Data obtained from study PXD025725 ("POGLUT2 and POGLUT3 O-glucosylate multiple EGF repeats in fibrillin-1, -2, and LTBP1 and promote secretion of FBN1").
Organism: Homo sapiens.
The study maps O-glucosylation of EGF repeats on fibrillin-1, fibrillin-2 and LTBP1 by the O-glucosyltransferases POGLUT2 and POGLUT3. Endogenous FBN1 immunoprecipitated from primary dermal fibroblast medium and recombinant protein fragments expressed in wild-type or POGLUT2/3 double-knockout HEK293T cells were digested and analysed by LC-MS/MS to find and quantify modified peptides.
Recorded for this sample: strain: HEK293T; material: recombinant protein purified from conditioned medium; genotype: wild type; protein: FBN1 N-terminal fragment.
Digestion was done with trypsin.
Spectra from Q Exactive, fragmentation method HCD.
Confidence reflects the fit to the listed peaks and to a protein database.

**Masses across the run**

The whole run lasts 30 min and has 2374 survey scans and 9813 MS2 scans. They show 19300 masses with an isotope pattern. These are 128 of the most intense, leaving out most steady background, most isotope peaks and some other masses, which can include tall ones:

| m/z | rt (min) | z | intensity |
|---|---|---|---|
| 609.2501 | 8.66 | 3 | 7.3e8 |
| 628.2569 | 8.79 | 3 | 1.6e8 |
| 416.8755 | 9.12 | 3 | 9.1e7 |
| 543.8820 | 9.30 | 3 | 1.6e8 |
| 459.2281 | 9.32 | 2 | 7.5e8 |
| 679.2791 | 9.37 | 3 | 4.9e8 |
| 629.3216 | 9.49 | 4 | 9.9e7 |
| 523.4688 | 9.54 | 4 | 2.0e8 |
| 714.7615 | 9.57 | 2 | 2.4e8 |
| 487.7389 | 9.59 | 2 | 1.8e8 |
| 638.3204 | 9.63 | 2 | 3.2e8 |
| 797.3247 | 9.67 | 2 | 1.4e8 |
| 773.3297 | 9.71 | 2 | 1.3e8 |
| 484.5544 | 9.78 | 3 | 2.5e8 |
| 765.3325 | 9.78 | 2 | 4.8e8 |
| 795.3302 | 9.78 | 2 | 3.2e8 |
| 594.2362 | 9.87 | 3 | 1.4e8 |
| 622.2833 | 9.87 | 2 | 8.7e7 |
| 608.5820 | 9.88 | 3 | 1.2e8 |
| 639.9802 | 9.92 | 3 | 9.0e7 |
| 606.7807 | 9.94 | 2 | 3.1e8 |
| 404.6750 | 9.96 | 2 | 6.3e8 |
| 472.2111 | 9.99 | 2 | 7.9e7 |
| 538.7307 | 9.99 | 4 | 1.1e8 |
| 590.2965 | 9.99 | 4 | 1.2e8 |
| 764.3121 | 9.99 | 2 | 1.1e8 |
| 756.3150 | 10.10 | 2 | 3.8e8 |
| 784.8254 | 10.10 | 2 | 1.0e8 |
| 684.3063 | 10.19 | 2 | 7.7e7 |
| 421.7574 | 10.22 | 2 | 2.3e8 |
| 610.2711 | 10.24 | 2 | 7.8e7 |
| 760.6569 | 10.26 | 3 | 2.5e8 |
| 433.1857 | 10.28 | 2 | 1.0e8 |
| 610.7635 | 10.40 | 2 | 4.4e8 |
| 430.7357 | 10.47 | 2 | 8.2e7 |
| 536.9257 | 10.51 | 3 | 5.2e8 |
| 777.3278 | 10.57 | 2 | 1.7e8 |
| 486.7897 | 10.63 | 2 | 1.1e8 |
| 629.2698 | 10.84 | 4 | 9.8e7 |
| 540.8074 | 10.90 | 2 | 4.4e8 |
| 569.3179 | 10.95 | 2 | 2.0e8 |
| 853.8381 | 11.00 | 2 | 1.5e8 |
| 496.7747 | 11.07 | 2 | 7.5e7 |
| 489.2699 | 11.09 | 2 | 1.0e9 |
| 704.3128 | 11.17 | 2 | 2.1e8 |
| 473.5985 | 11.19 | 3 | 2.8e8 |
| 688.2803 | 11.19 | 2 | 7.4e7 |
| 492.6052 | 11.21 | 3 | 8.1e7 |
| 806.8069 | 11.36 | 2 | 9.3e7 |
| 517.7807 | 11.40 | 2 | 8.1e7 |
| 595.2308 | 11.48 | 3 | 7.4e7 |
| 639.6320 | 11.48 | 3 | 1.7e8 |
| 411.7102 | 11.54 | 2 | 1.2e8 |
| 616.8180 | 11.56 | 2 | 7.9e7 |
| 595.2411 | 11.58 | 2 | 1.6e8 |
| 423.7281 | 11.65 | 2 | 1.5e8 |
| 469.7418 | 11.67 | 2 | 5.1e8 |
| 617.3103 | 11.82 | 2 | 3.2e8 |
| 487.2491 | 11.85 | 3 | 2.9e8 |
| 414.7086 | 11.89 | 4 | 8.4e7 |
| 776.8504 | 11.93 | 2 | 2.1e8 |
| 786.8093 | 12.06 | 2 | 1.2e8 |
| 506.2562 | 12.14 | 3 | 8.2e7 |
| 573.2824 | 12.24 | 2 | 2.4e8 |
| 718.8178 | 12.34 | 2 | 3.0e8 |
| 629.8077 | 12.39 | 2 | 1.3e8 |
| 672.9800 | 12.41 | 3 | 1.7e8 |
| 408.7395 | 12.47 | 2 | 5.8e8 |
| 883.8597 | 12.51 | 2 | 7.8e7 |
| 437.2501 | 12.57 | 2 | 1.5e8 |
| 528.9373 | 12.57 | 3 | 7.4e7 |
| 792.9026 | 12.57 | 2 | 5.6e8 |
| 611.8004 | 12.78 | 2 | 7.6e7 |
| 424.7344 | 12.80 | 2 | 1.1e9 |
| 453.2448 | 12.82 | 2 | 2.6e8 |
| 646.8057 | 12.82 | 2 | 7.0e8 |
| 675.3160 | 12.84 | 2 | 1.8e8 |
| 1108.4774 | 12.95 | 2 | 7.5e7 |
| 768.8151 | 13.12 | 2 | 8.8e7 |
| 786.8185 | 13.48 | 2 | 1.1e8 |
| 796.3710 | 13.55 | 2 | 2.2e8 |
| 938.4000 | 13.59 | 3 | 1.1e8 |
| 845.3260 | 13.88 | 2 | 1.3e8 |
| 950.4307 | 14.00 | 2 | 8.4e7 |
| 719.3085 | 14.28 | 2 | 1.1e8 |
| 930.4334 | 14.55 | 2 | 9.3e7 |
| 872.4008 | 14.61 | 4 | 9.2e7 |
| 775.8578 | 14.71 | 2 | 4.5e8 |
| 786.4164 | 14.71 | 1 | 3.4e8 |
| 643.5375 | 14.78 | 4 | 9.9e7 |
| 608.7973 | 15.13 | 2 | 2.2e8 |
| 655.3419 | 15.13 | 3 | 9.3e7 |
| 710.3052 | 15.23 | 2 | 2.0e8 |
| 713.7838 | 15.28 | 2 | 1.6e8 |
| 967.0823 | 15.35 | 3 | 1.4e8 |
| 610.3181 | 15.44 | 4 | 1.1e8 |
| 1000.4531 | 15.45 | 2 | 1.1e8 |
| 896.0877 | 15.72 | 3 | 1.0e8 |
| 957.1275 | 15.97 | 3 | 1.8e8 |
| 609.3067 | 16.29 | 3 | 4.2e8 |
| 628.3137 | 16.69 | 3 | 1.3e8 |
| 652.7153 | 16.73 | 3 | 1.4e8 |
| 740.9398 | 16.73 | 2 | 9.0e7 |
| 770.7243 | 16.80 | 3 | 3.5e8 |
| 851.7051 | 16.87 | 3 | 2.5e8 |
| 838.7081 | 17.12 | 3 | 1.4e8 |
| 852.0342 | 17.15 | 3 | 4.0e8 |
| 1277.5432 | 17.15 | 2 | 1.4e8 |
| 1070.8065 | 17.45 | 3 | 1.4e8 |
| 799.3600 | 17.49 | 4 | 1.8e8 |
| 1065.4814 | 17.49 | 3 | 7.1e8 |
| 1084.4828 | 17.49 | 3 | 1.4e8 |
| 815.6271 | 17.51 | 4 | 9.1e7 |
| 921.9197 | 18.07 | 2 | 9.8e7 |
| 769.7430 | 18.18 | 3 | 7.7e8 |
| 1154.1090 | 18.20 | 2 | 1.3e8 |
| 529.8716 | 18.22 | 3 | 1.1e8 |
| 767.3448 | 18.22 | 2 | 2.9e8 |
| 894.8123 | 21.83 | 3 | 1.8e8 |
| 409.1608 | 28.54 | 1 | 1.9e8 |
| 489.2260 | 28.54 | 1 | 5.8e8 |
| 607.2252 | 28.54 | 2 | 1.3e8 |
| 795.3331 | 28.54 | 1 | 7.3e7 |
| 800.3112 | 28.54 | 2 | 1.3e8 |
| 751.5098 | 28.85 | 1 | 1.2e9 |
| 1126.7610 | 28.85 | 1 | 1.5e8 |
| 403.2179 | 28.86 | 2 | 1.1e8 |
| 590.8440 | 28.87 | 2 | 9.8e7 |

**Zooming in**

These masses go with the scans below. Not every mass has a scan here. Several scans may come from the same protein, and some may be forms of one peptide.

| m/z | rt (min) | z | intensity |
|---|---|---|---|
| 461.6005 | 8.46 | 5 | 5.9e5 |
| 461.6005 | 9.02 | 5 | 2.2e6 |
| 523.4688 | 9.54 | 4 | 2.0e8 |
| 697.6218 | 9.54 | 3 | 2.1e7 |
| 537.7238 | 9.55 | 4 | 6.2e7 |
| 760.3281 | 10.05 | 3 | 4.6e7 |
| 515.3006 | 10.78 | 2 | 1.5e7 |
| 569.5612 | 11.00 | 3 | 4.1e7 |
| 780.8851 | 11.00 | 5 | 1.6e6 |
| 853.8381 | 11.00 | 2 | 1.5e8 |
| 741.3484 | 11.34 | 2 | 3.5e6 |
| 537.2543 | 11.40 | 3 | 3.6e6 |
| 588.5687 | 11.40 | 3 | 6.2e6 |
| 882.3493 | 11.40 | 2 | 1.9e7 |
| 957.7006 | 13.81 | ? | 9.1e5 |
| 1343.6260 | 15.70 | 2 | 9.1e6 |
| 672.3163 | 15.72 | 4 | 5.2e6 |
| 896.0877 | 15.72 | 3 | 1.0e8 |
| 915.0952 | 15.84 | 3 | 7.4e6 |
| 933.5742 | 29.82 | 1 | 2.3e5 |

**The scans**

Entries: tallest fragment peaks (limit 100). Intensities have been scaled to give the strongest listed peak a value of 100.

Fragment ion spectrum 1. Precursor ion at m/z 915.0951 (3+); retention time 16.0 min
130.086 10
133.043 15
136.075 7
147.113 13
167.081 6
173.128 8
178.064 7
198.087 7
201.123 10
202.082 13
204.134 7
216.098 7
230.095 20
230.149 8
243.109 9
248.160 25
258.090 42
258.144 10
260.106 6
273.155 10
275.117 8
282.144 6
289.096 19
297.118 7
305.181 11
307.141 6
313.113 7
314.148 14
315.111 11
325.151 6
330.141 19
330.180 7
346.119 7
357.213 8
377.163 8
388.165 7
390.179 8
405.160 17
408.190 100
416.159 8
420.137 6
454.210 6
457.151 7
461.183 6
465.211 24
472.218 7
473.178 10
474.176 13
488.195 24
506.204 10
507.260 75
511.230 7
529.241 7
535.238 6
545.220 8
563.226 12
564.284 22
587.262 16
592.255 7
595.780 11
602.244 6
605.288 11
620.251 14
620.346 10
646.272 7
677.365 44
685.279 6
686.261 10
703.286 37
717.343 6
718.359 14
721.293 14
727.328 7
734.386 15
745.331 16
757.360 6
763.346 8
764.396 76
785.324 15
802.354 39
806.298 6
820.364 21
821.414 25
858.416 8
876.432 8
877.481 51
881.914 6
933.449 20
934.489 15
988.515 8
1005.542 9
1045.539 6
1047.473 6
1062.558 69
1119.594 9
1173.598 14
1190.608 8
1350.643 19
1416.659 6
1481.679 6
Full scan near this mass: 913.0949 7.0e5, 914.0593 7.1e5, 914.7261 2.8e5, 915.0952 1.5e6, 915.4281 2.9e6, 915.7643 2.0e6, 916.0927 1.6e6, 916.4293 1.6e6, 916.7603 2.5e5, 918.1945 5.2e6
Top candidate: [+57.0215]-TGPC[+57.0215]FTVISNQMC[+57.0215]QGQLSGIVC[+57.0215]TK (confidence 70%) / another sequence or form (confidence 30%)
Peak labels:
- y1, 147.113
- y2, 248.160
- y3, 408.190
- y4, 507.260
- y5, 620.346
- y6, 677.365
- y7, 764.396
- y8, 877.481
- y9, 1005.542
- y10, 1062.558
- y11, 1190.608
- y12, 1350.643
- y13, 1481.679
- b2, 216.098
- b4, 473.178
- b5, 620.251
- b6, 721.293
- b7, 820.364
- b8, 933.449
- y1-17, 130.086
- y2-18, 230.149
- y3-18, 390.179
- y6-18^2, 330.180
- y9-17, 988.515
- y10-17, 1045.539
- y11-17, 1173.598
- b2-18, 198.087
- b5-18, 602.244
- b6-18, 703.286
- b7-18, 802.354
- a5, 592.255
- int(TV-28), 173.128
- int(TV), 201.123
- int(SN), 202.082
- int(PC[+57.0215]-28), 230.095
- int(NQ), 243.109
- int(PC[+57.0215]), 258.090
- int(LSG), 258.144
- int(QM), 260.106
- int(C[+57.0215]Q), 289.096
- int(QGQ), 314.148
- int(GPC[+57.0215]), 315.111
- int(SNQ), 330.141
- int(C[+57.0215]QG), 346.119
- int(SGIV), 357.213
- int(PC[+57.0215]F), 405.160
- int(QMC[+57.0215]), 420.137
- int(SNQM), 461.183
- int(C[+57.0215]QGQ), 474.176
- int(PC[+57.0215]FT), 506.204
- int(PC[+57.0215]FTVI), 718.359
- imm(C(cam)), 133.043

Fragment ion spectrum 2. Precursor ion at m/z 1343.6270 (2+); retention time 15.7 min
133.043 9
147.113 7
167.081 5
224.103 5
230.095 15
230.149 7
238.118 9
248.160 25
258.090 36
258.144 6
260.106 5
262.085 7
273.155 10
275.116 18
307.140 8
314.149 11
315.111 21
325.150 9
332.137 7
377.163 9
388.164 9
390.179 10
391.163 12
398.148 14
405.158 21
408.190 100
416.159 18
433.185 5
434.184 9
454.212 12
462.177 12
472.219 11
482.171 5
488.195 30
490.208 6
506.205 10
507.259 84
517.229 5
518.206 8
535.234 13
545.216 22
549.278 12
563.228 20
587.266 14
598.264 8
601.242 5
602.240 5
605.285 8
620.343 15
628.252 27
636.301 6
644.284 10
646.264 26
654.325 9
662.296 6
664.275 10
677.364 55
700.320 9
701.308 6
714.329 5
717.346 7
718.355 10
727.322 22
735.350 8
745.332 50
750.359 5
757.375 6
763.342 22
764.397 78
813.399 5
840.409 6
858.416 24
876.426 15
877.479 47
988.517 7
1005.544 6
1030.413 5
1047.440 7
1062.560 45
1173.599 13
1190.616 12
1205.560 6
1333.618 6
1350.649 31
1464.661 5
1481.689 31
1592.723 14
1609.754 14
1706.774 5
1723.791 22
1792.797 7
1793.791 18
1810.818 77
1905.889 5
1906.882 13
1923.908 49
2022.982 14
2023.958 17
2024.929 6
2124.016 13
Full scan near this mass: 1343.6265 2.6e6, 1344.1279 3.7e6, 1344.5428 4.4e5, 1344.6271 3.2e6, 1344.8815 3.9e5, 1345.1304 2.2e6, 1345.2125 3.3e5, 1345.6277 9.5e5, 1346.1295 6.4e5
Top candidate: TGPC[+57.0215]FTVISNQMC[+57.0215]QGQLSGIVC[+57.0215]TK (confidence 99%)
Peak labels:
- y1, 147.113
- y2, 248.160
- y3, 408.190
- y4, 507.259
- y5, 620.343
- y6, 677.364
- y7, 764.397
- y8, 877.479
- y9, 1005.544
- y10, 1062.560
- y11, 1190.616
- y12, 1350.649
- y13, 1481.689
- y14, 1609.754
- y15, 1723.791
- y16, 1810.818
- y17, 1923.908
- y18, 2022.982
- y19, 2124.016
- b4, 416.159
- b5, 563.228
- b6, 664.275
- b7, 763.342
- b8, 876.426
- b11, 1205.560
- y2-18, 230.149
- y3-18, 390.179
- y3-17, 391.163
- y9-17, 988.517
- y11-17, 1173.599
- y12-17, 1333.618
- y13-17, 1464.661
- y14-17, 1592.723
- y15-17, 1706.774
- y16-18, 1792.797
- y16-17, 1793.791
- y17-18, 1905.889
- y17-17, 1906.882
- b3-18, 238.118
- b4-18, 398.148
- b5-18, 545.216
- b6-18, 646.264
- b7-18, 745.332
- b8-18, 858.416
- a4, 388.164
- a5, 535.234
- a7, 735.350
- int(PC[+57.0215]-28), 230.095
- int(PC[+57.0215]), 258.090
- int(LSG), 258.144
- int(QM), 260.106
- int(C[+57.0215]T), 262.085
- int(GPC[+57.0215]), 315.111
- int(PC[+57.0215]F), 405.158
- int(GPC[+57.0215]F), 462.177
- int(PC[+57.0215]FT), 506.205
- int(PC[+57.0215]FTVI), 718.355
- imm(C(cam)), 133.043

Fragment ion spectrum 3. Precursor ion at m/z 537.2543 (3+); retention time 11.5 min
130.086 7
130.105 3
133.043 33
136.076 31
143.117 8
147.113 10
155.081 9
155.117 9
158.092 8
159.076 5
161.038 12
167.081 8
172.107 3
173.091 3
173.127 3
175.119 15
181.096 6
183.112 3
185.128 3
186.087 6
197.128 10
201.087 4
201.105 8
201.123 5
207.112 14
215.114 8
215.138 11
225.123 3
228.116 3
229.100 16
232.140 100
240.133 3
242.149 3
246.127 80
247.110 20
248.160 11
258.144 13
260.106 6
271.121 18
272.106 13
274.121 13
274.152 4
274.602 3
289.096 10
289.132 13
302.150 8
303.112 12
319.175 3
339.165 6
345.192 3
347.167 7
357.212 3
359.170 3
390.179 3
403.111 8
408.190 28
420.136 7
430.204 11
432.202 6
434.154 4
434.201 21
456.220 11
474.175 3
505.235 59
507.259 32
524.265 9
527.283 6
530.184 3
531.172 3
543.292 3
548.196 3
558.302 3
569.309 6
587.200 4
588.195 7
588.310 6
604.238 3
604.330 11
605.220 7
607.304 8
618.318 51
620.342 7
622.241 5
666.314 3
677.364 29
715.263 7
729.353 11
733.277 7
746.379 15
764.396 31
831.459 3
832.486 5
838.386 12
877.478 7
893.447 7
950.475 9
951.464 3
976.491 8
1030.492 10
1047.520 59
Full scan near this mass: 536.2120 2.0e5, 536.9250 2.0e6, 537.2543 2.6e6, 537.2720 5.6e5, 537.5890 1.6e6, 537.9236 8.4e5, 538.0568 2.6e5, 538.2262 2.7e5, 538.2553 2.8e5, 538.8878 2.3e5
Against scan 2, this peptide measures about 1076.50 Da lighter. Shared peaks include that scan's y1, y2, y3, y4, y5, y6, y7 and y8.
Top candidate: QMC[+57.0215]QGQLSGIVC[+57.0215]TK (confidence 99%)
Peak labels:
- y1, 147.113
- y2, 248.160
- y3, 408.190
- y4, 507.259
- y5, 620.342
- y6, 677.364
- y7, 764.396
- y8, 877.478
- b2, 260.106
- b3, 420.136
- b4, 548.196
- b5, 605.220
- b6, 733.277
- y1-17, 130.086
- y3-18, 390.179
- y7-18, 746.379
- b3-17, 403.111
- b4-18, 530.184
- b4-17, 531.172
- b5-18, 587.200
- b5-17, 588.195
- b6-18, 715.263
- int(LSG-18), 240.133
- int(LSG), 258.144
- int(SGIV), 357.212
- int(C[+57.0215]QGQ), 474.175
- imm(C(cam)), 133.043

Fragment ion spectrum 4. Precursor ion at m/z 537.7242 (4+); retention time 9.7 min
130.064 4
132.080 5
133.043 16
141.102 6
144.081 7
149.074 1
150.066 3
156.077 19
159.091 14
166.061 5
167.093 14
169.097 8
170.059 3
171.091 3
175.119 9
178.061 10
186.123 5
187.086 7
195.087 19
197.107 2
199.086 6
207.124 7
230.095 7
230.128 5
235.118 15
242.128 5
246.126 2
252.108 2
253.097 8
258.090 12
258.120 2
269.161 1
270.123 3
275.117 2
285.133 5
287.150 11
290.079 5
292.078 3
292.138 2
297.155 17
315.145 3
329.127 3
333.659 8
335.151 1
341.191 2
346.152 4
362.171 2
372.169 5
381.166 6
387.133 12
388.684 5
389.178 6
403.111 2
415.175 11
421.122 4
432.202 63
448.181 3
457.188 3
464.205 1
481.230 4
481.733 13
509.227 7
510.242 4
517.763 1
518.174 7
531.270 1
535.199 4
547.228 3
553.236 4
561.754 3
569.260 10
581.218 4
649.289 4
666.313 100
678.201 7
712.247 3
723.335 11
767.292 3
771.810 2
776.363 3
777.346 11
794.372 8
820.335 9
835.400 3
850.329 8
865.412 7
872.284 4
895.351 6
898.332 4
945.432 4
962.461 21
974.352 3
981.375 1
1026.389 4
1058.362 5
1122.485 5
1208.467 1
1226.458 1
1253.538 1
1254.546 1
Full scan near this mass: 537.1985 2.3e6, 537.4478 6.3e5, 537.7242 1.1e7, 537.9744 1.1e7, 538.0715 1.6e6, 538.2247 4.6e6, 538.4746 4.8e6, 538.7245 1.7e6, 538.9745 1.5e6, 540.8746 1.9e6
Top candidate: [+57.0215]-AWGHPC[+57.0215]EMC[+57.0215]PAQPHPC[+57.0215]R (confidence 55%) / AWGH[+57.0215]PC[+57.0215]EMC[+57.0215]PAQPHPC[+57.0215]R (confidence 15%) / another sequence or form (confidence 30%)
Too few site-determining ions to place the modification firmly.
Peak labels (best match):
- y1, 175.119
- y2, 335.151
- y3, 432.202
- y4, 569.260
- y4^2, 285.133
- y5, 666.313
- y5^2, 333.659
- y6, 794.372
- y7, 865.412
- y8, 962.461
- y8^2, 481.733
- y9, 1122.485
- y9^2, 561.754
- y10, 1253.538
- y12^2, 771.810
- y13^2, 820.335
- y13^3, 547.228
- b2, 315.145
- b3, 372.169
- b4, 509.227
- b7, 895.351
- b7^2, 448.181
- b8, 1026.389
- y3-17, 415.175
- y5-17, 649.289
- y6-17, 777.346
- y6-17^2, 389.178
- y8-17, 945.432
- y9-17^2, 553.236
- b14-17^2, 850.329
- a2, 287.150
- a4, 481.230
- int(PA-28), 141.102
- int(GH-28), 167.093
- int(PA), 169.097
- int(GH), 195.087
- int(HP-28), 207.124
- int(PC[+57.0215]-28), 230.095
- int(HP), 235.118
- int(PC[+57.0215]), 258.090
- int(C[+57.0215]E), 290.079
- int(MC[+57.0215]), 292.078
- int(GHP), 292.138
- int(PAQ), 297.155
- int(C[+57.0215]PA), 329.127
- int(WGH), 381.166
- int(PC[+57.0215]E), 387.133
- int(C[+57.0215]EM-18), 403.111
- int(C[+57.0215]EM), 421.122
- int(C[+57.0215]PAQ), 457.188
- int(PC[+57.0215]EM), 518.174
- int(PAQPH), 531.270
- int(PC[+57.0215]EMC[+57.0215]), 678.201
- imm(C(cam)), 133.043
- imm(W), 159.091
- y10 M+1, 1254.546

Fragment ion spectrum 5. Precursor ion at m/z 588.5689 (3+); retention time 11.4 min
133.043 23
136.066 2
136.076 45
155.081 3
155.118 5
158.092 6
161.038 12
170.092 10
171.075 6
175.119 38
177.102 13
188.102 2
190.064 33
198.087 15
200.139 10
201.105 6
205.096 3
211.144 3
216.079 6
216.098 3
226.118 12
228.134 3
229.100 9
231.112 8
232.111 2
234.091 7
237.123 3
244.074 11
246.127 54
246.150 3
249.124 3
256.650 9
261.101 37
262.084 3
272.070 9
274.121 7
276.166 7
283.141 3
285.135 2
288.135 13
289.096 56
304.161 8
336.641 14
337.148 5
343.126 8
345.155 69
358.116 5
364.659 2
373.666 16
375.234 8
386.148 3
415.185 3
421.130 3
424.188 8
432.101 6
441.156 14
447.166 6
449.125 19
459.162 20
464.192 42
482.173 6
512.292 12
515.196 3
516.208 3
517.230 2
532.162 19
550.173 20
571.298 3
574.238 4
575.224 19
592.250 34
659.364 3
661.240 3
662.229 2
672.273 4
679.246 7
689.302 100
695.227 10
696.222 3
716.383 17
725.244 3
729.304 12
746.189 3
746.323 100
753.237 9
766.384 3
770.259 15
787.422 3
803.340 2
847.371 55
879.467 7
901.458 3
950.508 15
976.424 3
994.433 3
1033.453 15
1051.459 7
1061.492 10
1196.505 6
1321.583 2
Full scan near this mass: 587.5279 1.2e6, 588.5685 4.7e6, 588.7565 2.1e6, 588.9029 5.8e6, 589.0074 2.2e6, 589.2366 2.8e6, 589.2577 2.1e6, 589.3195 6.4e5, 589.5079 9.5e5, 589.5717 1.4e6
Top candidate: [+57.0215]-C[+57.0215]AC[+57.0215]TYGFTGPQC[+57.0215]ER (confidence 70%) / another sequence or form (confidence 30%)
Peak labels:
- y1, 175.119
- y2, 304.161
- y3, 464.192
- y4, 592.250
- y5, 689.302
- y5^2, 345.155
- y6, 746.323
- y6^2, 373.666
- y7, 847.371
- y7^2, 424.188
- y8, 994.433
- y9, 1051.459
- b2, 289.096
- b3, 449.125
- b4, 550.173
- b6, 770.259
- y1-17, 158.092
- y3-17, 447.166
- y4-18, 574.238
- y4-17, 575.224
- y5-17, 672.273
- y5-17^2, 336.641
- y6-18^2, 364.659
- y7-18^2, 415.185
- y8-18, 976.424
- y9-18, 1033.453
- y9-18^2, 517.230
- y10-18, 1196.505
- b4-18, 532.162
- b5-18, 695.227
- a1, 190.064
- a2, 261.101
- a3, 421.130
- int(GP), 155.081
- int(GF-28), 177.102
- int(GF), 205.096
- int(PQ), 226.118
- int(FT-18), 231.112
- int(C[+57.0215]T-28), 234.091
- int(C[+57.0215]T-18), 244.074
- int(FT), 249.124
- int(C[+57.0215]T), 262.084
- int(GPQ), 283.141
- int(PQC[+57.0215]), 386.148
- imm(C(cam)), 133.043
- imm(Y), 136.076

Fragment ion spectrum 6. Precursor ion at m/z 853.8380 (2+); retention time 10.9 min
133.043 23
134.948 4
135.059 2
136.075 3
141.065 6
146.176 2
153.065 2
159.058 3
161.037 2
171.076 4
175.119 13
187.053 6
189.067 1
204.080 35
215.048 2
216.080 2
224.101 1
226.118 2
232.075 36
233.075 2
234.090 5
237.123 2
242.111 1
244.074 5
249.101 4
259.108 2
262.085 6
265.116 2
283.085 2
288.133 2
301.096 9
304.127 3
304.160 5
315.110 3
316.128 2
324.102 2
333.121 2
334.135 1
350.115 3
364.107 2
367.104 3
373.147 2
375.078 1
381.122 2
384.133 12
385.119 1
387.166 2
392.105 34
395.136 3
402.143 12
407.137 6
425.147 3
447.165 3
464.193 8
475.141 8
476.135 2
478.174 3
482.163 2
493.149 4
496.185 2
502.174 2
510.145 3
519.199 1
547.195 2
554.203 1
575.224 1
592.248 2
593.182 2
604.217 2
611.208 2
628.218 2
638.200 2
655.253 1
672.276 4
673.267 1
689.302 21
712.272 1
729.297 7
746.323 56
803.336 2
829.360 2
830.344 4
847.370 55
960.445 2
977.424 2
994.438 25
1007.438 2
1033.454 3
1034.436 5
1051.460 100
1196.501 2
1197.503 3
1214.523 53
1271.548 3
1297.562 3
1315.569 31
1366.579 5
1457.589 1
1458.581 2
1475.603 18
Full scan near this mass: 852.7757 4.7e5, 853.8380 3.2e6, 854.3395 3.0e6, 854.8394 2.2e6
Top candidate: C[+57.0215]AC[+57.0215]TYGFTGPQC[+57.0215]ER (confidence 99%)
Peak labels:
- y1, 175.119
- y2, 304.160
- y3, 464.193
- y4, 592.248
- y5, 689.302
- y6, 746.323
- y7, 847.370
- y8, 994.438
- y9, 1051.460
- y10, 1214.523
- y11, 1315.569
- y12, 1475.603
- b2, 232.075
- b3, 392.105
- b4, 493.149
- y3-17, 447.165
- y4-17, 575.224
- y5-17, 672.276
- y6-17, 729.297
- y7-18, 829.360
- y7-17, 830.344
- y9-18, 1033.454
- y9-17, 1034.436
- y10-17, 1197.503
- y11-18, 1297.562
- y12-18, 1457.589
- y12-17, 1458.581
- b4-18, 475.141
- b5-18, 638.200
- a1, 133.043
- a2, 204.080
- a3, 364.107
- int(PQ), 226.118
- int(C[+57.0215]T-28), 234.090
- int(TY-28), 237.123
- int(C[+57.0215]T-18), 244.074
- int(C[+57.0215]T), 262.085
- int(TY), 265.116
- int(AC[+57.0215]T-18), 315.110
- int(AC[+57.0215]T), 333.121
- int(C[+57.0215]TY-18), 407.137
- int(C[+57.0215]TY), 425.147
- int(AC[+57.0215]TY), 496.185
- imm(Y), 136.075
- b2 M+1, 233.075

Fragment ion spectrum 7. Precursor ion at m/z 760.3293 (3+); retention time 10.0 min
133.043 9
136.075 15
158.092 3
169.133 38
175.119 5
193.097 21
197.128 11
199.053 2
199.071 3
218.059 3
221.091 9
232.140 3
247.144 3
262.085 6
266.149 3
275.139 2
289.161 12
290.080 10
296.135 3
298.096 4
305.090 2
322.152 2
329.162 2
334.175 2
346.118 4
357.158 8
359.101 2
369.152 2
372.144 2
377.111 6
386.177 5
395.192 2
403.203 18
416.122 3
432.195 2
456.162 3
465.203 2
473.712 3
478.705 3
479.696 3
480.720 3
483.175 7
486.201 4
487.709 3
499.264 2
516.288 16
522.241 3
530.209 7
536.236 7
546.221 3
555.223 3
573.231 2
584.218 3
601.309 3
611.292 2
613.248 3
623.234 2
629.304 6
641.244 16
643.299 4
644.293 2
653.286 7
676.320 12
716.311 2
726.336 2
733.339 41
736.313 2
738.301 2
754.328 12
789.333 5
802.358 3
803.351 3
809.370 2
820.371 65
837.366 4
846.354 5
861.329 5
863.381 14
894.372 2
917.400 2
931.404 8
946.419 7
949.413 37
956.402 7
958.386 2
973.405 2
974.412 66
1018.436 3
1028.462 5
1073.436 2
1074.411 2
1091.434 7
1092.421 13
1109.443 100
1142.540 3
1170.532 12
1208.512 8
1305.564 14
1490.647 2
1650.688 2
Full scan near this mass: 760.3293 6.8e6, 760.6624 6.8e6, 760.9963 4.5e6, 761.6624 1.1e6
Top candidate: GYIGTHC[+57.0215]GQPVC[+57.0215]ESGC[+57.0215]LNGGR (confidence 99%)
Peak labels:
- y1, 175.119
- y2, 232.140
- y3, 289.161
- y4, 403.203
- y5, 516.288
- y6, 676.320
- y7, 733.339
- y8, 820.371
- y9, 949.413
- y10, 1109.443
- y10^2, 555.223
- y11, 1208.512
- y12, 1305.564
- y12^2, 653.286
- y14, 1490.647
- y15, 1650.688
- y16^2, 894.372
- y18^2, 973.405
- b2, 221.091
- b3, 334.175
- b6, 629.304
- b7, 789.333
- b8, 846.354
- b9, 974.412
- b9^2, 487.709
- b10^2, 536.236
- b11, 1170.532
- y1-17, 158.092
- y4-17, 386.177
- y5-17, 499.264
- y7-17, 716.311
- y8-18, 802.358
- y8-17, 803.351
- y9-18, 931.404
- y10-18, 1091.434
- y10-17, 1092.421
- y10-18^2, 546.221
- b6-18, 611.292
- b9-18, 956.402
- b9-18^2, 478.705
- a2, 193.097
- a6, 601.309
- a9, 946.419
- a11, 1142.540
- precursor-18^3, 754.328
- int(PV-28), 169.133
- int(PV), 197.128
- int(C[+57.0215]G), 218.059
- int(C[+57.0215]E-28), 262.085
- int(C[+57.0215]E), 290.080
- int(GTH), 296.135
- int(HC[+57.0215]), 298.096
- int(SGC[+57.0215]), 305.090
- int(C[+57.0215]GQ), 346.118
- int(PVC[+57.0215]), 357.158
- int(C[+57.0215]ES-18), 359.101
- int(C[+57.0215]ES), 377.111
- int(GTHC[+57.0215]), 456.162
- int(HC[+57.0215]GQ), 483.175
- int(PVC[+57.0215]E), 486.201
- int(PVC[+57.0215]ES), 573.231
- imm(C(cam)), 133.043
- imm(Y), 136.075

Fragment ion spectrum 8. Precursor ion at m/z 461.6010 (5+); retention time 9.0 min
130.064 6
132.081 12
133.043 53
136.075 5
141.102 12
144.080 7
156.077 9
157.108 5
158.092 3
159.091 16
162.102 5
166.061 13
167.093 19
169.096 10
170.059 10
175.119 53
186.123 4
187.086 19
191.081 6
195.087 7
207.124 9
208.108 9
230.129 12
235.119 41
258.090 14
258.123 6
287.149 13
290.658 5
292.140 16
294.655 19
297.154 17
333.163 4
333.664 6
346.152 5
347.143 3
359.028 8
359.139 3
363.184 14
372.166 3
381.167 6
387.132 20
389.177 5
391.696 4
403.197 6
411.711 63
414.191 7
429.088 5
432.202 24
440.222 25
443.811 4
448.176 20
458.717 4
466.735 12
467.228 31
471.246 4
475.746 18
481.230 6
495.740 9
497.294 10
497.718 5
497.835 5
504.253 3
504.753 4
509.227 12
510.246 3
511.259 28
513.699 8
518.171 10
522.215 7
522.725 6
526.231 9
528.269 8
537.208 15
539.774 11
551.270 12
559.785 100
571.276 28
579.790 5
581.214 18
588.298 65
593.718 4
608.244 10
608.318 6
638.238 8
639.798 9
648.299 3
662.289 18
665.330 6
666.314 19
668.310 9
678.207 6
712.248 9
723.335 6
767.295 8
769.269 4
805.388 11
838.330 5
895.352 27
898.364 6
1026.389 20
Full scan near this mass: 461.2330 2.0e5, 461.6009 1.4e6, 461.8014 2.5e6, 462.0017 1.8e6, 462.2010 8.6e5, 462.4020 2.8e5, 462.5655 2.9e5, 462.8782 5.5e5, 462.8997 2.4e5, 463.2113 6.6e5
Top candidate: [+57.0215]-AWGHPC[+57.0215]EMC[+57.0215]PAQPHPC[+57.0215]RR (confidence 55%) / AWGH[+57.0215]PC[+57.0215]EMC[+57.0215]PAQPHPC[+57.0215]RR (confidence 15%) / another sequence or form (confidence 30%)
Too few site-determining ions to place the modification firmly.
Peak labels (best match):
- y1, 175.119
- y4, 588.298
- y4^2, 294.655
- y5^2, 363.184
- y6^2, 411.711
- y7^2, 475.746
- y8^2, 511.259
- y9^2, 559.785
- y10^2, 639.798
- b3, 372.166
- b4, 509.227
- b7, 895.352
- b7^2, 448.176
- b8, 1026.389
- b8^2, 513.699
- b9^2, 593.718
- y1-18, 157.108
- y1-17, 158.092
- y4-17, 571.276
- y6-17, 805.388
- y6-17^2, 403.197
- y7-17^2, 467.228
- y9-17^2, 551.270
- b15-18^2, 898.364
- a2, 287.149
- a4, 481.230
- int(PA-28), 141.102
- int(GH-28), 167.093
- int(PA), 169.096
- int(GH), 195.087
- int(HP-28), 207.124
- int(HP), 235.119
- int(PC[+57.0215]), 258.090
- int(GHP), 292.140
- int(PAQ), 297.154
- int(WGH), 381.167
- int(PC[+57.0215]E), 387.132
- int(PC[+57.0215]R), 414.191
- int(PC[+57.0215]EM), 518.171
- int(PHPC[+57.0215]R), 648.299
- int(PC[+57.0215]EMC[+57.0215]), 678.207
- imm(C(cam)), 133.043
- imm(W), 159.091

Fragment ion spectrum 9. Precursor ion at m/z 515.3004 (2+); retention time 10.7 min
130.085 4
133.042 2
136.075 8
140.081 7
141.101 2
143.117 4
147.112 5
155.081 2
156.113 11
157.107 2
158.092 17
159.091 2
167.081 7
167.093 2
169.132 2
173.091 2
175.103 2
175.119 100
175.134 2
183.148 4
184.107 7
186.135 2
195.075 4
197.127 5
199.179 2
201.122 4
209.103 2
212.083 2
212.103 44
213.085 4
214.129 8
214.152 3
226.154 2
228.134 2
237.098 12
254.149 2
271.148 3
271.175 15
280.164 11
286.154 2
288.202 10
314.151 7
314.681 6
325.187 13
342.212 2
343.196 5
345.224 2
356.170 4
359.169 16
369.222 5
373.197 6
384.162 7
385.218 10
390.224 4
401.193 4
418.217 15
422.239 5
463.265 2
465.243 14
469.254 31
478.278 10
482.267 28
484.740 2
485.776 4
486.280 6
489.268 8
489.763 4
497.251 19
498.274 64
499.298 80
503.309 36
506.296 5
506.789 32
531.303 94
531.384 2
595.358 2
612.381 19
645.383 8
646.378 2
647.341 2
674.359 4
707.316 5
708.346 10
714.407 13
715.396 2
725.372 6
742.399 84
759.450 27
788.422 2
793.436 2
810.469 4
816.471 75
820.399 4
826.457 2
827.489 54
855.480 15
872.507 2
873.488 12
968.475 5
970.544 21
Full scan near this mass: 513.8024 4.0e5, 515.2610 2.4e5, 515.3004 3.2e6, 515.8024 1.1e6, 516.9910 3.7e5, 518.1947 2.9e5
Top candidate: [+57.0215]-RGFIPNIR (confidence 90%)
Peak labels:
- y1, 175.119
- y2, 288.202
- y4, 499.298
- y5, 612.381
- y6, 759.450
- y7, 816.471
- b1, 214.129
- b2, 271.148
- b3, 418.217
- b4, 531.303
- b5^2, 314.681
- b6, 742.399
- b7, 855.480
- y1-18, 157.107
- y1-17, 158.092
- y2-17, 271.175
- y3-17, 385.218
- y4-17, 482.267
- y5-17, 595.358
- b3-17, 401.193
- b6-17, 725.372
- a1, 186.135
- a3, 390.224
- a4, 503.309
- a6, 714.407
- a7, 827.489
- precursor-18^2, 506.296
- precursor-17^2, 506.789
- int(PN-28), 184.107
- int(PN), 212.103
- int(NI), 228.134
- int(IPN), 325.187

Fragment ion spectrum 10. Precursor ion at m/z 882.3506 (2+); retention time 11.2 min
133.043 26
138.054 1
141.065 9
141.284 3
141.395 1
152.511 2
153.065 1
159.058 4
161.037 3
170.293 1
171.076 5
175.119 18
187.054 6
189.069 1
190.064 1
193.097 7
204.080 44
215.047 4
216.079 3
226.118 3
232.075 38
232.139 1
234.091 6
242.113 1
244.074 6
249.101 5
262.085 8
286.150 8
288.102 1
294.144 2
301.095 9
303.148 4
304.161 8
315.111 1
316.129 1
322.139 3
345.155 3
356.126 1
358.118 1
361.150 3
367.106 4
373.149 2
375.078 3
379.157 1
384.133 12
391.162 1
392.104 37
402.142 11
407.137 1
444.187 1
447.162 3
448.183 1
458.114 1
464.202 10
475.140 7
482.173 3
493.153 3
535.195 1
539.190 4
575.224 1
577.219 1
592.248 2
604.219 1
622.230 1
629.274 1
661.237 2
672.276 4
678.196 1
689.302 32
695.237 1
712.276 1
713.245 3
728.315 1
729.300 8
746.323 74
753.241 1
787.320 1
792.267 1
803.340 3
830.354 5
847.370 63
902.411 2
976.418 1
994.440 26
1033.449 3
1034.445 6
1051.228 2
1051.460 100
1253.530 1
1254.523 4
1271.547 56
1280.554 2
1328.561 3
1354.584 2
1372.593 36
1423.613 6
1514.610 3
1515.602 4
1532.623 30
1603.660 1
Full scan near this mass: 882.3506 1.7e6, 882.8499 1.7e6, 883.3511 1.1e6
Top candidate: not identified

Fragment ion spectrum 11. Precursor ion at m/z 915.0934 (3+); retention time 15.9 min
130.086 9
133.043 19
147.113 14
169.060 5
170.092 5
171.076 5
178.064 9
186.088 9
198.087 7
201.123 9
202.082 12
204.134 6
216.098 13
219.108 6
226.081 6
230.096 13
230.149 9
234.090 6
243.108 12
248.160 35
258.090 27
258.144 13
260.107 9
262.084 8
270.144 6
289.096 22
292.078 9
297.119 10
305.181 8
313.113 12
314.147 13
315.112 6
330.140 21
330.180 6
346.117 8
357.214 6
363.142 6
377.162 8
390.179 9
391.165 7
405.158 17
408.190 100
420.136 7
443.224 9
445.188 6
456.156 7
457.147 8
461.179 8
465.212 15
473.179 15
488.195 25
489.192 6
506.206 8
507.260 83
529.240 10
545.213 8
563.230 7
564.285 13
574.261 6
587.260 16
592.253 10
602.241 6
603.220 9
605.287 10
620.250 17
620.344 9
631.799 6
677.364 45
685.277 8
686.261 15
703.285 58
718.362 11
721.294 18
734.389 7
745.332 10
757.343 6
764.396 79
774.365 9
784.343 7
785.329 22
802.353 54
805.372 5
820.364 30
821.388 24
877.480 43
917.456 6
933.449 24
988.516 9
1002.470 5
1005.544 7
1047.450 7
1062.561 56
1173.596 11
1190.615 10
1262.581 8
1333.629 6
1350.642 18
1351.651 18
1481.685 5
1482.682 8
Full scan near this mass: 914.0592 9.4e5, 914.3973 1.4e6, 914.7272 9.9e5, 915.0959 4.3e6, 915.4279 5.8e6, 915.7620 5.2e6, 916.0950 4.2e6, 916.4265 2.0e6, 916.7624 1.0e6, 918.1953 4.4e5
Compared with scan 2, the neutral mass is about 57.02 Da heavier. The peaks in common include scan 2's y6, y7, y8, y9, y10, y11, y12 and y13. Shifted by that mass: scan 2's b4 to 473.179, b5 to 620.250, b6 to 721.294, b7 to 820.364, b8 to 933.449.
Top candidate: [+57.0215]-TGPC[+57.0215]FTVISNQMC[+57.0215]QGQLSGIVC[+57.0215]TK (confidence 65%) / another sequence or form (confidence 35%)
Peak labels:
- y1, 147.113
- y2, 248.160
- y3, 408.190
- y4, 507.260
- y5, 620.344
- y6, 677.364
- y7, 764.396
- y8, 877.480
- y9, 1005.544
- y10, 1062.561
- y11, 1190.615
- y12, 1350.642
- y13, 1481.685
- y14^2, 805.372
- b2, 216.098
- b4, 473.179
- b5, 620.250
- b6, 721.294
- b7, 820.364
- b8, 933.449
- b11, 1262.581
- y1-17, 130.086
- y2-18, 230.149
- y3-18, 390.179
- y3-17, 391.165
- y6-18^2, 330.180
- y9-17, 988.516
- y11-17, 1173.596
- y12-17, 1333.629
- b2-18, 198.087
- b5-18, 602.241
- b6-18, 703.285
- b7-18, 802.353
- b9-18, 1002.470
- a4, 445.188
- a5, 592.253
- int(QG), 186.088
- int(TV), 201.123
- int(SN), 202.082
- int(PC[+57.0215]-28), 230.096
- int(C[+57.0215]T-28), 234.090
- int(NQ), 243.108
- int(PC[+57.0215]), 258.090
- int(LSG), 258.144
- int(QM), 260.107
- int(C[+57.0215]T), 262.084
- int(C[+57.0215]Q), 289.096
- int(MC[+57.0215]), 292.078
- int(QGQ), 314.147
- int(GPC[+57.0215]), 315.112
- int(SNQ), 330.140
- int(C[+57.0215]QG), 346.117
- int(SGIV), 357.214
- int(PC[+57.0215]F), 405.158
- int(QMC[+57.0215]), 420.136
- int(ISNQ), 443.224
- int(SNQM), 461.179
- int(PC[+57.0215]FT), 506.206
- int(PC[+57.0215]FTVI), 718.362
- imm(C(cam)), 133.043
- y12 M+1, 1351.651
- y13 M+1, 1482.682

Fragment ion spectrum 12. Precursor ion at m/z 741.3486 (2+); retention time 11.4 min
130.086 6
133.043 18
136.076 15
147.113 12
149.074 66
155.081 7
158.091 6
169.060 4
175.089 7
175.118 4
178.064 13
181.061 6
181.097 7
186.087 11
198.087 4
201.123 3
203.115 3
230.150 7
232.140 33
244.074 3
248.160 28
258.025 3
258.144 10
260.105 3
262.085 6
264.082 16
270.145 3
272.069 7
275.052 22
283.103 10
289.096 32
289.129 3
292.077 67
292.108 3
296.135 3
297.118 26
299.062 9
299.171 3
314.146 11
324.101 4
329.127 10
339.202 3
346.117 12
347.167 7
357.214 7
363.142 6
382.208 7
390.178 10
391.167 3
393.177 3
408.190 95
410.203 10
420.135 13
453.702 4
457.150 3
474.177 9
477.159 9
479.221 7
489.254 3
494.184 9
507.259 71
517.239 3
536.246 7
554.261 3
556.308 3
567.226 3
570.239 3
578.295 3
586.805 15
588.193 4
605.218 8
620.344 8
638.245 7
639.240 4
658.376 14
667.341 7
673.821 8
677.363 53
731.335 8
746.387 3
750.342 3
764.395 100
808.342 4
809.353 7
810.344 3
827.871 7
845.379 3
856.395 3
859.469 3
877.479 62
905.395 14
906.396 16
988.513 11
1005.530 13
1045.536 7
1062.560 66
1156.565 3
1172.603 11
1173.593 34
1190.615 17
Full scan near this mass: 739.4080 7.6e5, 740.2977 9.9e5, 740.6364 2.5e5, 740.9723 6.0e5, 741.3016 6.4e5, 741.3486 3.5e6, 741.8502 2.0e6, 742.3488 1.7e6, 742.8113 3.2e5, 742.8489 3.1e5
Against scan 3, the neutral mass is about 128.06 Da lighter. Shared peaks include scan 3's y1, y2, y3, y4, y5, y6, y7 and y8. Moved by the same mass: that scan's b3 to 292.077 (b2 here), b4 to 420.135 (b3 here), b5 to 477.159 (b4 here), b6 to 605.218 (b5 here).
Top candidate: MC[+57.0215]QGQLSGIVC[+57.0215]TK (confidence 99%)
Peak labels:
- y1, 147.113
- y2, 248.160
- y3, 408.190
- y4, 507.259
- y5, 620.344
- y6, 677.363
- y7, 764.395
- y8, 877.479
- y9, 1005.530
- y10, 1062.560
- y11, 1190.615
- b2, 292.077
- b3, 420.135
- b4, 477.159
- b5, 605.218
- y1-17, 130.086
- y2-18, 230.150
- y3-18, 390.178
- y3-17, 391.167
- y7-18, 746.387
- y8-18, 859.469
- y9-17, 988.513
- y10-17, 1045.536
- y11-18, 1172.603
- y11-17, 1173.593
- y11-18^2, 586.805
- b5-17, 588.193
- a2, 264.082
- int(QG-28), 158.091
- int(QG), 186.087
- int(LS), 201.123
- int(C[+57.0215]T-18), 244.074
- int(LSG), 258.144
- int(VC[+57.0215]), 260.105
- int(C[+57.0215]T), 262.085
- int(C[+57.0215]Q), 289.096
- int(GQL), 299.171
- int(QGQ), 314.146
- int(C[+57.0215]QG), 346.117
- int(SGIV), 357.214
- int(C[+57.0215]QGQ), 474.177
- imm(C(cam)), 133.043

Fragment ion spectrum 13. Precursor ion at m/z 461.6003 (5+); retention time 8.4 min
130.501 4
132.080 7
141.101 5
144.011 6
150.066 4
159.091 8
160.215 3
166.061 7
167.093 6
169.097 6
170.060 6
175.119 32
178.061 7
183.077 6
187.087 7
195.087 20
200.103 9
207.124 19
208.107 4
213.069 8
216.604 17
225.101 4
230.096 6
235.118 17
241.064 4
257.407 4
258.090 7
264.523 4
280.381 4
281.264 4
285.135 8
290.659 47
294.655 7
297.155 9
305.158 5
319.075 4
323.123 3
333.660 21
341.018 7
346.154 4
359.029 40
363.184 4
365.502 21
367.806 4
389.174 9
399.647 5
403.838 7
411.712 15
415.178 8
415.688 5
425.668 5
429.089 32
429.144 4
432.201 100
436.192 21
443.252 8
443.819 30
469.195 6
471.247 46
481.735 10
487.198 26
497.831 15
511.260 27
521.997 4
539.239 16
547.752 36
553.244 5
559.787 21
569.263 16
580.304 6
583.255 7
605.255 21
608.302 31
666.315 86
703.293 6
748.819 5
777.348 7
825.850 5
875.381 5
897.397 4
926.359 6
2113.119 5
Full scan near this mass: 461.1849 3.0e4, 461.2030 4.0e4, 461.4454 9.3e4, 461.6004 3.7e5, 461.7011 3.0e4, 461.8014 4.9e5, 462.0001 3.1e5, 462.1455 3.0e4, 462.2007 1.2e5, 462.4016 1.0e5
Top candidate: GRAWGHPC[+57.0215]EMC[+57.0215]PAQPHPC[+57.0215]R (confidence 90%)
Peak labels:
- y1, 175.119
- y3, 432.201
- y3^2, 216.604
- y4, 569.263
- y4^2, 285.135
- y5, 666.315
- y5^2, 333.660
- y8^2, 481.735
- b4, 471.247
- y3-17, 415.178
- y6-17, 777.348
- y6-17^2, 389.174
- a4, 443.252
- int(PAQ), 297.155
- imm(W), 159.091

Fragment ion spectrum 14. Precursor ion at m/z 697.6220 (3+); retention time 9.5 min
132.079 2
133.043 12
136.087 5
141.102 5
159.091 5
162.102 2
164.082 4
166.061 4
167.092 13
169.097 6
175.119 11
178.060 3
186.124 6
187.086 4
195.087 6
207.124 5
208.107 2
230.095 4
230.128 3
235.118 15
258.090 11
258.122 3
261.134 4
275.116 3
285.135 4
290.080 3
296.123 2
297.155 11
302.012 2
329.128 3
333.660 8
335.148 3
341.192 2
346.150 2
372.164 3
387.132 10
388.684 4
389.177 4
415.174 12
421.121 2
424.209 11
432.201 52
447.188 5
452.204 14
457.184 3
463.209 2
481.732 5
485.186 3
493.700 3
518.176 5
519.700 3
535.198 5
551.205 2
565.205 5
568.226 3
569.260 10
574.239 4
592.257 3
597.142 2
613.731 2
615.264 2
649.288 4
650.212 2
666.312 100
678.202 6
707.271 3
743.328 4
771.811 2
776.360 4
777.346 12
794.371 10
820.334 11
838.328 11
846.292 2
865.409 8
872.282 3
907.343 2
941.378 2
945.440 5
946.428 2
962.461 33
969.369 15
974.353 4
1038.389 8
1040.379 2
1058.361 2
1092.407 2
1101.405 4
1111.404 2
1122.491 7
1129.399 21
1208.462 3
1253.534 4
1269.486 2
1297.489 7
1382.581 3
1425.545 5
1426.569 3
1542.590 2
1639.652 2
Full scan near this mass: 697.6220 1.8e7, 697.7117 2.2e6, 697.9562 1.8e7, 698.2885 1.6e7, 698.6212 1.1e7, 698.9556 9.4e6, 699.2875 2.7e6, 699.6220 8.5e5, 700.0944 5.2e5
Relative to scan 13, this peptide measures about 213.12 Da lighter. Shared peaks include scan 13's y1, y3, y4, y4^2, y5, y5^2 and y8^2. Shifted by that mass: scan 13's b4 to 258.122 (b2 here).
Top candidate: AWGHPC[+57.0215]EMC[+57.0215]PAQPHPC[+57.0215]R (confidence 99%)
Peak labels:
- y1, 175.119
- y2, 335.148
- y3, 432.201
- y4, 569.260
- y4^2, 285.135
- y5, 666.312
- y5^2, 333.660
- y6, 794.371
- y7, 865.409
- y8, 962.461
- y8^2, 481.732
- y9, 1122.491
- y10, 1253.534
- y11, 1382.581
- y12, 1542.590
- y12^2, 771.811
- y13, 1639.652
- y13^2, 820.334
- b2, 258.122
- b4, 452.204
- b7, 838.328
- b8, 969.369
- b8^2, 485.186
- b9, 1129.399
- b9^2, 565.205
- b10^2, 613.731
- b11, 1297.489
- b12, 1425.545
- y3-17, 415.174
- y5-17, 649.288
- y6-17, 777.346
- y6-17^2, 389.177
- y8-17, 945.440
- a2, 230.128
- a4, 424.209
- a8, 941.378
- a9, 1101.405
- a11, 1269.486
- int(PA-28), 141.102
- int(GH-28), 167.092
- int(PA), 169.097
- int(GH), 195.087
- int(HP-28), 207.124
- int(PC[+57.0215]-28), 230.095
- int(HP), 235.118
- int(PC[+57.0215]), 258.090
- int(C[+57.0215]E), 290.080
- int(PAQ), 297.155
- int(C[+57.0215]PA), 329.128
- int(PC[+57.0215]E), 387.132
- int(C[+57.0215]EM), 421.121
- int(C[+57.0215]PAQ), 457.184
- int(PC[+57.0215]EM), 518.176
- int(PC[+57.0215]EMC[+57.0215]), 678.202
- imm(C(cam)), 133.043
- imm(W), 159.091

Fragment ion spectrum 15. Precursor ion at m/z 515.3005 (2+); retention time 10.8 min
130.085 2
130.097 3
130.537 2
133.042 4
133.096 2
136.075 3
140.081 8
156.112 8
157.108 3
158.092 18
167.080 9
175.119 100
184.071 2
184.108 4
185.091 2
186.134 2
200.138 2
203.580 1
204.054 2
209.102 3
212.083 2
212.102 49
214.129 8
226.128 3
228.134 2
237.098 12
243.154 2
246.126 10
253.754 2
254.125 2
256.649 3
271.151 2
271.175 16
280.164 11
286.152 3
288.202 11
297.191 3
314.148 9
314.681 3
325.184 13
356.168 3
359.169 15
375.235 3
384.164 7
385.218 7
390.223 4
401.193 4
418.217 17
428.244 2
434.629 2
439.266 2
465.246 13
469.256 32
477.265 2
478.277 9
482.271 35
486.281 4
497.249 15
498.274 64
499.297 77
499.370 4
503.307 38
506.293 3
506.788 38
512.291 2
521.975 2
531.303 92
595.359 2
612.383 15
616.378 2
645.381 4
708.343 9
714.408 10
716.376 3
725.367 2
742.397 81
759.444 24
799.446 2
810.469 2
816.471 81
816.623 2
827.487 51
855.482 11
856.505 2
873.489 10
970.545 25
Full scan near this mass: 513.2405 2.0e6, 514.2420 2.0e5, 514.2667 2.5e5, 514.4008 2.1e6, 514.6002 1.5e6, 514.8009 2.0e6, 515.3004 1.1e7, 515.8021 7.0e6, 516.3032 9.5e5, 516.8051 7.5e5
The same precursor as scan 9 and at about the same time. The peaks in common include scan 9's b6, b7, y1, y2, y4, y5, y6 and y7.
Top candidate: [+57.0215]-RGFIPNIR (confidence 90%)
Peak labels:
- y1, 175.119
- y2, 288.202
- y4, 499.297
- y5, 612.383
- y6, 759.444
- y7, 816.471
- b1, 214.129
- b2, 271.151
- b3, 418.217
- b4, 531.303
- b5^2, 314.681
- b6, 742.397
- b7, 855.482
- b7^2, 428.244
- y1-18, 157.108
- y1-17, 158.092
- y2-17, 271.175
- y3-17, 385.218
- y4-17, 482.271
- y5-17, 595.359
- y7-17, 799.446
- b2-17, 254.125
- b3-17, 401.193
- b6-17, 725.367
- a1, 186.134
- a2, 243.154
- a3, 390.223
- a4, 503.307
- a6, 714.408
- a7, 827.487
- precursor-18^2, 506.293
- precursor-17^2, 506.788
- int(PN-28), 184.108
- int(NI-28), 200.138
- int(PN), 212.102
- int(NI), 228.134
- int(IPN), 325.184

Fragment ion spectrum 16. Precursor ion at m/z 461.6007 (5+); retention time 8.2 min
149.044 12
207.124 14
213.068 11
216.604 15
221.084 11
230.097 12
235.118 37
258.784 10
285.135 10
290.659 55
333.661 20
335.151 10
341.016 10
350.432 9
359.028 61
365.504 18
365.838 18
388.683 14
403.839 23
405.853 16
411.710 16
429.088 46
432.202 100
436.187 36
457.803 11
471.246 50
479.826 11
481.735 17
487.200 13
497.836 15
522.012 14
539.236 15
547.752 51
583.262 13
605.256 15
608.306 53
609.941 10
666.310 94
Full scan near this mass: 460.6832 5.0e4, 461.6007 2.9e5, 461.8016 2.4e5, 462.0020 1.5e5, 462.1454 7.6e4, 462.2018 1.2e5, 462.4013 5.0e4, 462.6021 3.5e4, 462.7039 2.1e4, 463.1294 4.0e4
Same precursor as scan 13 and at about the same time. The peaks in common include that scan's b4, y3, y3^2, y4^2, y5, y5^2 and y8^2.
Top candidate: GRAWGHPC[+57.0215]EMC[+57.0215]PAQPHPC[+57.0215]R (confidence 90%)
Peak labels:
- y2, 335.151
- y3, 432.202
- y3^2, 216.604
- y4^2, 285.135
- y5, 666.310
- y5^2, 333.661
- y8^2, 481.735
- b4, 471.246

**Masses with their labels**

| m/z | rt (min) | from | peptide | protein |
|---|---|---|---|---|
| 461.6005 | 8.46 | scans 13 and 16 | GRAWGHPC[+57.0215]EMC[+57.0215]PAQPHPC[+57.0215]R | FBN1 |
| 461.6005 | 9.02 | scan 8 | [+57.0215]-AWGHPC[+57.0215]EMC[+57.0215]PAQPHPC[+57.0215]RR (uncertain) | FBN1, if the peptide is right |
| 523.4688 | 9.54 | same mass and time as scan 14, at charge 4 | AWGHPC[+57.0215]EMC[+57.0215]PAQPHPC[+57.0215]R | FBN1 |
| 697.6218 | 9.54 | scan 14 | AWGHPC[+57.0215]EMC[+57.0215]PAQPHPC[+57.0215]R | FBN1 |
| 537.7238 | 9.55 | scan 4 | [+57.0215]-AWGHPC[+57.0215]EMC[+57.0215]PAQPHPC[+57.0215]R (uncertain) | FBN1, if the peptide is right |
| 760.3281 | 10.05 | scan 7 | GYIGTHC[+57.0215]GQPVC[+57.0215]ESGC[+57.0215]LNGGR | FBN1 |
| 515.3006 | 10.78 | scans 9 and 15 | [+57.0215]-RGFIPNIR | FBN1 (or a close relative) |
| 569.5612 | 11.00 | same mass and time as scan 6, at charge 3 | C[+57.0215]AC[+57.0215]TYGFTGPQC[+57.0215]ER | FBN1 |
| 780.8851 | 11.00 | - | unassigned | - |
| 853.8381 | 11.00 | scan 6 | C[+57.0215]AC[+57.0215]TYGFTGPQC[+57.0215]ER | FBN1 |
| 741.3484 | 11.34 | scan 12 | MC[+57.0215]QGQLSGIVC[+57.0215]TK | FBN1 |
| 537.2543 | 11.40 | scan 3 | QMC[+57.0215]QGQLSGIVC[+57.0215]TK | FBN1 |
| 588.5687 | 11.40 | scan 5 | [+57.0215]-C[+57.0215]AC[+57.0215]TYGFTGPQC[+57.0215]ER (uncertain) | FBN1, if the peptide is right |
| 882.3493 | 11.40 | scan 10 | unassigned | - |
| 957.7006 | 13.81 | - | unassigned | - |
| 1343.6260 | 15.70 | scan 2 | TGPC[+57.0215]FTVISNQMC[+57.0215]QGQLSGIVC[+57.0215]TK | FBN1 |
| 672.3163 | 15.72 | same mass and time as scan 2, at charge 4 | TGPC[+57.0215]FTVISNQMC[+57.0215]QGQLSGIVC[+57.0215]TK | FBN1 |
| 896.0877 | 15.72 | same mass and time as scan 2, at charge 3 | TGPC[+57.0215]FTVISNQMC[+57.0215]QGQLSGIVC[+57.0215]TK | FBN1 |
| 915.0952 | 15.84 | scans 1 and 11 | [+57.0215]-TGPC[+57.0215]FTVISNQMC[+57.0215]QGQLSGIVC[+57.0215]TK (uncertain) | FBN1, if the peptide is right |
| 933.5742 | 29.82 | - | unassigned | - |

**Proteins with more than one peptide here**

- Scans 2, 3, 6, 7, 9, 12, 13, 14, 15 and 16: 8 peptides of Fibrillin-1 (FBN1, P35555). These scans cover residues 139-159, 166-179, 183-206 and 214-240 of its 2871 residues. 1 of the peptides could also come from a close relative. Scans 1, 4, 5, 8 and 11 may belong here too.